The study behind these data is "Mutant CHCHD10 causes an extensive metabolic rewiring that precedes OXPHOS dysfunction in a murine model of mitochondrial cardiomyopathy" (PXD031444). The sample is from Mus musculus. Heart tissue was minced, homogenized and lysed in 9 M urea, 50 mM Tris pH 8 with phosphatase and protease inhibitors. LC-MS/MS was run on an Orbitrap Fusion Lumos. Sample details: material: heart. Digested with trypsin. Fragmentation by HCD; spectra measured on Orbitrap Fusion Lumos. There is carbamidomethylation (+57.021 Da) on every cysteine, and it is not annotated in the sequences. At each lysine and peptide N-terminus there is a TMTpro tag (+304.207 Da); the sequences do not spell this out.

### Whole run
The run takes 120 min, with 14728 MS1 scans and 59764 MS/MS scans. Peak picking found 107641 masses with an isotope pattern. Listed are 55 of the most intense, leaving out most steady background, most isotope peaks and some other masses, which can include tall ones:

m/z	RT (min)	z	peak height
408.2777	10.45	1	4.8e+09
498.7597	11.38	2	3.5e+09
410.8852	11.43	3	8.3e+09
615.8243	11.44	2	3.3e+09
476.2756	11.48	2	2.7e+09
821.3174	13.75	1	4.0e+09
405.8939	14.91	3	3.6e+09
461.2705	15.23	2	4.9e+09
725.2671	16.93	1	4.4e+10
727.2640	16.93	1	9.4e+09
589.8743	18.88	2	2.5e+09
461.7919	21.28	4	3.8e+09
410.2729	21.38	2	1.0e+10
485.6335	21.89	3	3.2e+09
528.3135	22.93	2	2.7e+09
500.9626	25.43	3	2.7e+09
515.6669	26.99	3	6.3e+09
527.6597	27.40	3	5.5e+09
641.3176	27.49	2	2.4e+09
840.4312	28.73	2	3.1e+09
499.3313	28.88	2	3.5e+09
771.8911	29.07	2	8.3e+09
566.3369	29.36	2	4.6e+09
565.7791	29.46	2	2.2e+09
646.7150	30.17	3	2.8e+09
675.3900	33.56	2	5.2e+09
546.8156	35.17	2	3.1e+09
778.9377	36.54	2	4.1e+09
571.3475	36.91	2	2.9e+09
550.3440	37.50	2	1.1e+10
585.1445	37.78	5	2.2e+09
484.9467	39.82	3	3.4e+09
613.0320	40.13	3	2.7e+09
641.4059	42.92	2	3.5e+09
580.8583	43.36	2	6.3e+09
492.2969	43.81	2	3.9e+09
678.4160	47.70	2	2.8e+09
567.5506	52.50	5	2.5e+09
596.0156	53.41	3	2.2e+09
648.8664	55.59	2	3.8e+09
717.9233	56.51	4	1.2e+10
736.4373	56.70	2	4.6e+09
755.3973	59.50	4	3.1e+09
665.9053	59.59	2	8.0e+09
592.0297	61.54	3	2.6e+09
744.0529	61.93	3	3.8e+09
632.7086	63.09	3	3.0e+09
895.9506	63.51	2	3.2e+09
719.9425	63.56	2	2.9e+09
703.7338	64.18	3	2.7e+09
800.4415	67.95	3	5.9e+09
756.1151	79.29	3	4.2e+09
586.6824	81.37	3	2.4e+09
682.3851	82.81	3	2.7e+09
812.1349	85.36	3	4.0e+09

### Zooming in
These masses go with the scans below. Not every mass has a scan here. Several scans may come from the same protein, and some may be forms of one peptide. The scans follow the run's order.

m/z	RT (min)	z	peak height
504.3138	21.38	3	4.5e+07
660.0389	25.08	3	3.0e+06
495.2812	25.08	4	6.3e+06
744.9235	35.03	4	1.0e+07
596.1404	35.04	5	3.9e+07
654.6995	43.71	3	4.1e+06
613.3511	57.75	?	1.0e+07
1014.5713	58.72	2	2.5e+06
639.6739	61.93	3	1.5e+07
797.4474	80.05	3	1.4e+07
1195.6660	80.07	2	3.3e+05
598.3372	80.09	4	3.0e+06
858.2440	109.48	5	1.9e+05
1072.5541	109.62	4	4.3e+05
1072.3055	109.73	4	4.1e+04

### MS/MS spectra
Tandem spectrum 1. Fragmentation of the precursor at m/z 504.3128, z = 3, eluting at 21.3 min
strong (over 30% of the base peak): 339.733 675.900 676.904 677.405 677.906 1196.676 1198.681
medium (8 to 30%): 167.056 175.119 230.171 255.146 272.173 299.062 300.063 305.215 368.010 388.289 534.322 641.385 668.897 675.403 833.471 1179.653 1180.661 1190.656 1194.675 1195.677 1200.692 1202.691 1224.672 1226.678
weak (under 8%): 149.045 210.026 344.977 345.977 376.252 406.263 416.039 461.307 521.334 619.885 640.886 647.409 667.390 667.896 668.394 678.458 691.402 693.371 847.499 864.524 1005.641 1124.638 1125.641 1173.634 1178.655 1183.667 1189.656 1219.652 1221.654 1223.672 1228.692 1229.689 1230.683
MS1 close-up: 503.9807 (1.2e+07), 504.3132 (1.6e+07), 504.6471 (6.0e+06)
Proposed peptides:
- TQIADAKR (high, 90%)
Annotated peaks:
- y1, 175.119
- y3, 678.458
- y3(2+), 339.733
- y5, 864.524
- b1, 406.263
- b2, 534.322
- b3, 647.409
- b5, 833.471
- y5-NH3, 847.499
- tag ion, 305.215

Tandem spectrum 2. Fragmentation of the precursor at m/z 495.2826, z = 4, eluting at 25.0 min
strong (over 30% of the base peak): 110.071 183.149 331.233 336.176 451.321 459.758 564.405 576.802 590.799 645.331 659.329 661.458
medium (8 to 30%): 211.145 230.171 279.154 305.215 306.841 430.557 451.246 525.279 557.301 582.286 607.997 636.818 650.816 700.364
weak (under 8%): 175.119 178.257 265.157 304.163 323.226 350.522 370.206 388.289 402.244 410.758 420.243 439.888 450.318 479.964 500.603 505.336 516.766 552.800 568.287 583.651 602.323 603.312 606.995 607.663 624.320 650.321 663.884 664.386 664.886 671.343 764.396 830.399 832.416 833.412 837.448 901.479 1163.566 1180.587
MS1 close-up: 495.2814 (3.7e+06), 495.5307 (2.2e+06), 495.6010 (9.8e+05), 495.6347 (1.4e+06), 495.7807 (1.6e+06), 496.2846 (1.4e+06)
Proposed peptides:
- RRGEDMMHPLK (very high, 99%)
Annotated peaks:
- y1, 451.321
- y2, 564.405
- y3, 661.458
- y3(2+), 331.233
- b4(2+), 402.244
- b5(2+), 459.758
- b5(3+), 306.841
- b6(2+), 525.279
- b6(3+), 350.522
- b7, 1180.587
- b7(2+), 590.799
- b8(2+), 659.329
- b8(3+), 439.888
- b10(2+), 764.396
- b5-NH3, 901.479
- b5-NH3(2+), 451.246
- b6-NH3(2+), 516.766
- b7-NH3, 1163.566
- b7-NH3(2+), 582.286
- b8-H2O(2+), 650.321
- b8-NH3(2+), 650.816
- internal-PL-CO, 183.149
- internal-PL, 211.145
- immonium H, 110.071
- tag ion, 305.215

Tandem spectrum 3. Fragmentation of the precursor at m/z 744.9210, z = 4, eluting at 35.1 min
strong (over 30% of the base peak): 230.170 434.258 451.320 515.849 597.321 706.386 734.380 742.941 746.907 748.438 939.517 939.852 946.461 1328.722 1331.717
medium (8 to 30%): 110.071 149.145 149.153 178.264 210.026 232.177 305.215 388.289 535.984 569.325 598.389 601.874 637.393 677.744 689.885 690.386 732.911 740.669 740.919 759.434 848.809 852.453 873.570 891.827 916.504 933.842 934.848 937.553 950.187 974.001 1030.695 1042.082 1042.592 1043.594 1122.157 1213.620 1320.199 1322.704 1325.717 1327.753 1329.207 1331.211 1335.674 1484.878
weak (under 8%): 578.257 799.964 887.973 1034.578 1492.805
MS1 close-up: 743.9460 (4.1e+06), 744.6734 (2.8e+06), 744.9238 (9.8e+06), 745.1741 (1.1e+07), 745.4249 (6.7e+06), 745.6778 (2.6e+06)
Proposed peptides:
- EYHPDKNPNAGDKFK (very high, 99%)
Annotated peaks:
- y1, 451.320
- y2, 598.389
- y3, 1030.695
- y3(2+), 515.849
- y5(2+), 601.874
- y6(2+), 637.393
- y8, 1484.878
- y8(2+), 742.941
- y9(2+), 799.964
- y10(3+), 677.744
- y12(2+), 1122.157
- y12(3+), 748.438
- b1, 434.258
- b2, 597.321
- b3, 734.380
- b5, 946.461
- b6(2+), 689.885
- b7, 1492.805
- b7(2+), 746.907
- b9(2+), 852.453
- b10(2+), 887.973
- b12(2+), 974.001
- a2, 569.325
- a3, 706.386
- precursor-NH3(4+), 740.669
- internal-PDKN, 759.434
- immonium H, 110.071
- tag ion, 305.215
- b6(2+) 13C, 690.386
- precursor-NH3(4+) 13C, 740.919

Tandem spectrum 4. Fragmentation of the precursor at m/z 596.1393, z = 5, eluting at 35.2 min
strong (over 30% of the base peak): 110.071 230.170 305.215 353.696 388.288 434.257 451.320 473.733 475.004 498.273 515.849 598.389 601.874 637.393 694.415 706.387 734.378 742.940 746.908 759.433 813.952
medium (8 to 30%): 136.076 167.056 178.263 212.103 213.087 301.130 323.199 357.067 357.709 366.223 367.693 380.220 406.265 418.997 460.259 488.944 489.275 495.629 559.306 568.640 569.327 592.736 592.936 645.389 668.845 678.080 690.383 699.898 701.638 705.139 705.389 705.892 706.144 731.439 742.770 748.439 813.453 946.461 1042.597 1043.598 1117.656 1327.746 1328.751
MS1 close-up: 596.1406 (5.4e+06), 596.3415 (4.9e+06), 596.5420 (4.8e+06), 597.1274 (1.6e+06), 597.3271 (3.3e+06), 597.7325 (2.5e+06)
The same neutral mass as scan 3, in a different charge state and at about the same time. The peaks in common include scan 3's b7(2+), y1, y2, y3(2+), y5(2+), y6(2+), y8(2+) and y12(3+).
Proposed peptides:
- EYHPDKNPNAGDKFK (very high, 99%)
Annotated peaks:
- y1, 451.320
- y2, 598.389
- y3(2+), 515.849
- y5(2+), 601.874
- y6(2+), 637.393
- y7(2+), 694.415
- y8(2+), 742.940
- y8(3+), 495.629
- y12(3+), 748.439
- b1, 434.257
- b3, 734.378
- b3(2+), 367.693
- b5, 946.461
- b5(2+), 473.733
- b6(3+), 460.259
- b7(2+), 746.908
- b7(3+), 498.273
- b9(3+), 568.640
- a1, 406.265
- a2, 569.327
- a3, 706.387
- precursor-NH3(5+), 592.736
- internal-NP, 212.103
- internal-PD, 213.087
- internal-YH, 301.130
- internal-PDK, 645.389
- internal-PDKN, 759.433
- immonium H, 110.071
- immonium Y, 136.076
- tag ion, 305.215
- precursor-NH3(5+) 13C, 592.936

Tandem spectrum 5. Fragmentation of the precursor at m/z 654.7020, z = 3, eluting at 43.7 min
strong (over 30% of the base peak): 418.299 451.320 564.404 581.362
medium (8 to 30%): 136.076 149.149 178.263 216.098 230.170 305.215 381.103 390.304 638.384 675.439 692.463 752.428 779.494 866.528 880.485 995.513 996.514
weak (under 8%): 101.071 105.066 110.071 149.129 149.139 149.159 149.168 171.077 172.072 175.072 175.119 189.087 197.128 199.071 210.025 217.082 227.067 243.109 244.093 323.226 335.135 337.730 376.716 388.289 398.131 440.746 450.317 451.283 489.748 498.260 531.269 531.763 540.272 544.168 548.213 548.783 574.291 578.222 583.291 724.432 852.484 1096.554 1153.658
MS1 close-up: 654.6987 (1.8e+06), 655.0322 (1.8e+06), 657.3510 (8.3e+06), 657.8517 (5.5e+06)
Proposed peptides:
- IYGNQDTSSQLK (very high, 99%)
Annotated peaks:
- y1, 451.320
- y2, 564.404
- y3, 692.463
- y4, 779.494
- y5, 866.528
- b1, 418.299
- b2, 581.362
- b3, 638.384
- b4, 752.428
- b5, 880.485
- b6, 995.513
- b7, 1096.554
- y3-NH3, 675.439
- a1, 390.304
- a4, 724.432
- internal-TS-H2O, 171.077
- internal-GN, 172.072
- internal-SS, 175.072
- internal-TS, 189.087
- internal-DT-H2O, 199.071
- internal-SQ, 216.098
- internal-DT, 217.082
- internal-NQ, 243.109
- internal-QD, 244.093
- internal-YGN, 335.135
- immonium Q, 101.071
- immonium Y, 136.076
- tag ion, 305.215
- b6 13C, 996.514

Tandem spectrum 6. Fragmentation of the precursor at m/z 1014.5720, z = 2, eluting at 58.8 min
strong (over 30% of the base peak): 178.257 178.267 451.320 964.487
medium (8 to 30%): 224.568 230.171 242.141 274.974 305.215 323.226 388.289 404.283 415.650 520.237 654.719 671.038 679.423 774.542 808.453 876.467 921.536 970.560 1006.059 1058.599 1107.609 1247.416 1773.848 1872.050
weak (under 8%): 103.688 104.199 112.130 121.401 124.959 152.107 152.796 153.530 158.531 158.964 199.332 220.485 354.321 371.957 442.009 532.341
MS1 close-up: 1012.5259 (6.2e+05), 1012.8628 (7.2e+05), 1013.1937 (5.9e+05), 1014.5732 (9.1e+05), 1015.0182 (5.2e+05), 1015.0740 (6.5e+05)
Proposed peptides:
- VQFELHYQEVK (very high, 99%)
Annotated peaks:
- y1, 451.320
- y5, 970.560
- y6, 1107.609
- b1, 404.283
- b2, 532.341
- b4, 808.453
- b5, 921.536
- b6, 1058.599
- precursor-NH3(2+), 1006.059
- internal-YQEV, 520.237
- tag ion, 305.215

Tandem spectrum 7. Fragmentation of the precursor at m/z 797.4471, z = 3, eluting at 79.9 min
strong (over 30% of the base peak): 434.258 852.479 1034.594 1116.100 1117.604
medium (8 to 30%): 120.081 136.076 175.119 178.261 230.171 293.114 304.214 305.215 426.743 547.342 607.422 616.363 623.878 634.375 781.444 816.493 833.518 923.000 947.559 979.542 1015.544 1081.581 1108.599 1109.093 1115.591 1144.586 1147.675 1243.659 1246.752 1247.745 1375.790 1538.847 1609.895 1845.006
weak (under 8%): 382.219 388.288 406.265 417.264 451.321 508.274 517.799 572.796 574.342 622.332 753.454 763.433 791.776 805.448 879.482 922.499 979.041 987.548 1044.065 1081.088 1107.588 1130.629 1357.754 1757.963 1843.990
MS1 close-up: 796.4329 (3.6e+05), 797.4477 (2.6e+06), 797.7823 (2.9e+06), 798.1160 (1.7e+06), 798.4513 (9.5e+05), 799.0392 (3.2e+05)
Proposed peptides:
- EISFAYEVLSNPEKR (very high, 99%)
Annotated peaks:
- y1, 175.119
- y2, 607.422
- y2(2+), 304.214
- y4, 833.518
- y4(2+), 417.264
- y5, 947.559
- y6, 1034.594
- y6(2+), 517.799
- y7, 1147.675
- y7(2+), 574.342
- y8, 1246.752
- y8(2+), 623.878
- y9, 1375.790
- y10, 1538.847
- y11, 1609.895
- y11(2+), 805.448
- y13, 1843.990
- y13(2+), 922.499
- y14(2+), 979.041
- b1, 434.258
- b2, 547.342
- b3, 634.375
- b4, 781.444
- b5, 852.479
- b6, 1015.544
- b7, 1144.586
- b8, 1243.659
- y4-NH3, 816.493
- b3-H2O, 616.363
- b4-H2O, 763.433
- a1, 406.265
- a6, 987.548
- precursor-NH3(3+), 791.776
- internal-YE, 293.114
- immonium F, 120.081
- immonium Y, 136.076
- tag ion, 305.215
- y13(2+) 13C, 923.000
- y14(2+) 13C, 979.542
- y8 13C, 1247.745
- y13 13C, 1845.006

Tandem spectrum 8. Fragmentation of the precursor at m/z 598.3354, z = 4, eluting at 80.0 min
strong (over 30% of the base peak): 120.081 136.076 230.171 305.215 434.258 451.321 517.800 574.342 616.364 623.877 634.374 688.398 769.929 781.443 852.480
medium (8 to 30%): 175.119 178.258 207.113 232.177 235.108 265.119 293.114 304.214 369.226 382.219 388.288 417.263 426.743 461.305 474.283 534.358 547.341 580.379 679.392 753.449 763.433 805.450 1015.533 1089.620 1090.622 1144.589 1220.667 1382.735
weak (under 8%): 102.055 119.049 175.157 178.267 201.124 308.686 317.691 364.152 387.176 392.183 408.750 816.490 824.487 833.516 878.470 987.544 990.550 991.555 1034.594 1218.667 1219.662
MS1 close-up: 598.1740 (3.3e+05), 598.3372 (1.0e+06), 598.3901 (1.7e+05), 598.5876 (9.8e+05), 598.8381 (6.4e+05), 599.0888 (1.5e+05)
Same neutral mass as scan 7, at another charge and at about the same time. Shared peaks include scan 7's y2(2+), y4, y4(2+), y6, y6(2+), y7(2+), y8(2+) and y11(2+).
Proposed peptides:
- EISFAYEVLSNPEKR (very high, 99%)
Annotated peaks:
- y1, 175.119
- y2(2+), 304.214
- y4, 833.516
- y4(2+), 417.263
- y5(2+), 474.283
- y6, 1034.594
- y6(2+), 517.800
- y7(2+), 574.342
- y8(2+), 623.877
- y9(2+), 688.398
- y10(2+), 769.929
- y11(2+), 805.450
- b1, 434.258
- b2, 547.341
- b3, 634.374
- b4, 781.443
- b5, 852.480
- b7, 1144.589
- y4-NH3, 816.490
- y4-NH3(2+), 408.750
- y9-H2O(2+), 679.392
- b3-H2O, 616.364
- b4-H2O, 763.433
- a4, 753.449
- a5, 824.487
- internal-IS, 201.124
- internal-SF-CO, 207.113
- internal-SF, 235.108
- internal-YE-CO, 265.119
- internal-YE, 293.114
- internal-AYE, 364.152
- internal-YEV, 392.183
- immonium E, 102.055
- immonium F, 120.081
- immonium Y, 136.076
- tag ion, 305.215

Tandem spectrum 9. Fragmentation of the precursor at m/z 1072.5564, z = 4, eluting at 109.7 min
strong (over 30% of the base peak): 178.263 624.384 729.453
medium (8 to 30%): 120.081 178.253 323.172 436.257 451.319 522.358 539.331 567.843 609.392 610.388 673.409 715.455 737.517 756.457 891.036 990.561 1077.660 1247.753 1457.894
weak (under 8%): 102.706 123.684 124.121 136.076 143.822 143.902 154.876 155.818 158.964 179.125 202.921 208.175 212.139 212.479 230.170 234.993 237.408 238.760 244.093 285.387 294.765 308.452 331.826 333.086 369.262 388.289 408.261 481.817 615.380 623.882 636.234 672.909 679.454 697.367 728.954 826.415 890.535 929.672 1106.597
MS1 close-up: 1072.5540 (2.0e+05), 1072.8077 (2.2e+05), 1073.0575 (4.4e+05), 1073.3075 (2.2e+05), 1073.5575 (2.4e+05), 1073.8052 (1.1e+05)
Proposed peptides:
- KPQN[Deamidated]GIPLPPQIFNEEQYCGDFDSFFSAK (high, 90%)
Annotated peaks:
- y1, 451.319
- y2, 522.358
- y3, 609.392
- y4, 756.457
- y6, 990.561
- b1, 737.517
- b1(2+), 369.262
- b3(2+), 481.817
- b4, 1077.660
- b4(2+), 539.331
- b5(2+), 567.843
- b6, 1247.753
- b6(2+), 624.384
- b7(2+), 672.909
- b8, 1457.894
- b8(2+), 729.453
- b11(2+), 890.535
- b6-H2O(2+), 615.380
- internal-QN[Deamidated], 244.093
- internal-PPQ, 323.172
- internal-CGD, 333.086
- internal-LPPQ, 436.257
- internal-PPQIFN, 697.367
- immonium F, 120.081
- immonium Y, 136.076
- b7(2+) 13C, 673.409
- b11(2+) 13C, 891.036

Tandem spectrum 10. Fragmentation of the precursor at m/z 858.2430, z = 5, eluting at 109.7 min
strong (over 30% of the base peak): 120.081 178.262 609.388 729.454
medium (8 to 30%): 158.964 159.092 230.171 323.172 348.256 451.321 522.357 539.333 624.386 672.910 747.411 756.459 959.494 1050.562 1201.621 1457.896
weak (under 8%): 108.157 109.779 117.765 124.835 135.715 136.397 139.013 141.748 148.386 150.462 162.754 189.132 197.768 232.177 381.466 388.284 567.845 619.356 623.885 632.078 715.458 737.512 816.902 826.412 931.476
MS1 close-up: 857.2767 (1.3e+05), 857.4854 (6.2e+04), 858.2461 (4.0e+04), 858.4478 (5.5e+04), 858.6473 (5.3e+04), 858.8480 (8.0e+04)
Same neutral mass as scan 9, at another charge and at about the same time. The peaks in common include that scan's b6(2+), b7(2+), b8, b8(2+), y1, y2, y3 and y4.
Proposed peptides:
- KPQN[Deamidated]GIPLPPQIFNEEQYCGDFDSFFSAK (high, 85%)
Annotated peaks:
- y1, 451.321
- y2, 522.357
- y3, 609.388
- y4, 756.459
- b1, 737.512
- b4(2+), 539.333
- b5(2+), 567.845
- b6(2+), 624.386
- b7(2+), 672.910
- b8, 1457.896
- b8(2+), 729.454
- internal-PPQ, 323.172
- immonium F, 120.081

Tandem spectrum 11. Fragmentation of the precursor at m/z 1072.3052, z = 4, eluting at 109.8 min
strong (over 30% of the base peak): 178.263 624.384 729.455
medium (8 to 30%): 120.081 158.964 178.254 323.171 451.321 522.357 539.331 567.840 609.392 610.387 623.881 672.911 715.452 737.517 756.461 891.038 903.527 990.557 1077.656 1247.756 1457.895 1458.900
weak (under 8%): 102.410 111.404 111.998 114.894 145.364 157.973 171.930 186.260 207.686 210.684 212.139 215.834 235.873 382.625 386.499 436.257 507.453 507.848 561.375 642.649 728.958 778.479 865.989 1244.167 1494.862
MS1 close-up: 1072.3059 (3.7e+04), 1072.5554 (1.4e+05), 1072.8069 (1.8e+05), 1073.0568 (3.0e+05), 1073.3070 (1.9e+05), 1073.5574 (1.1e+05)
Against scan 10, this peptide measures about 0.99 Da lighter. Shared peaks include scan 10's b1, y1, y2, y3 and y4. Moved by the same mass, divided by the ion's charge: scan 10's b8(2+) to 728.958.
Proposed peptides:
- KPQNGIPLPPQIFNEEQYCGDFDSFFSAK (high, 90%)
Annotated peaks:
- y1, 451.321
- y2, 522.357
- y3, 609.392
- y4, 756.461
- y5, 903.527
- y6, 990.557
- b1, 737.517
- b8(2+), 728.958
- internal-PPQ, 323.171
- internal-LPPQ, 436.257
- immonium F, 120.081

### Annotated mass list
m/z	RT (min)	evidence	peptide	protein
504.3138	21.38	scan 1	TQIADAKR	Itih2
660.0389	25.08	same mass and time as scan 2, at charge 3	RRGEDMMHPLK	Dnaja2
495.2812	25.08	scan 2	RRGEDMMHPLK	Dnaja2
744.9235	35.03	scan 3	EYHPDKNPNAGDKFK	Dnaja2
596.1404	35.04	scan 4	EYHPDKNPNAGDKFK	Dnaja2
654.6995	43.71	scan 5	IYGNQDTSSQLK	Itih2
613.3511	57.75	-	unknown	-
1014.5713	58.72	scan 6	VQFELHYQEVK	Itih2
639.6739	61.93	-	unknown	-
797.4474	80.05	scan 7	EISFAYEVLSNPEKR	Dnaja2
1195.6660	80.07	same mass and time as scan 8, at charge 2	EISFAYEVLSNPEKR	Dnaja2
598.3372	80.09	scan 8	EISFAYEVLSNPEKR	Dnaja2
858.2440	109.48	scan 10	KPQN[Deamidated]GIPLPPQIFNEEQYCGDFDSFFSAK	Sh3bgr
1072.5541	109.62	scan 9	KPQN[Deamidated]GIPLPPQIFNEEQYCGDFDSFFSAK	Sh3bgr
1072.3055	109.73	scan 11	KPQNGIPLPPQIFNEEQYCGDFDSFFSAK	Sh3bgr

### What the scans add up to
- Scans 1, 5 and 6: 3 peptides of Inter-alpha-trypsin inhibitor heavy chain H2 (Itih2, Q61703). These scans cover residues 177-187, 368-375 and 476-487 of its 946 residues.
- Scans 2, 3, 4, 7 and 8: 3 peptides of DnaJ homolog subfamily A member 2 (Dnaja2, Q9QYJ0). These scans cover residues 34-63 and 111-121 of its 412 residues.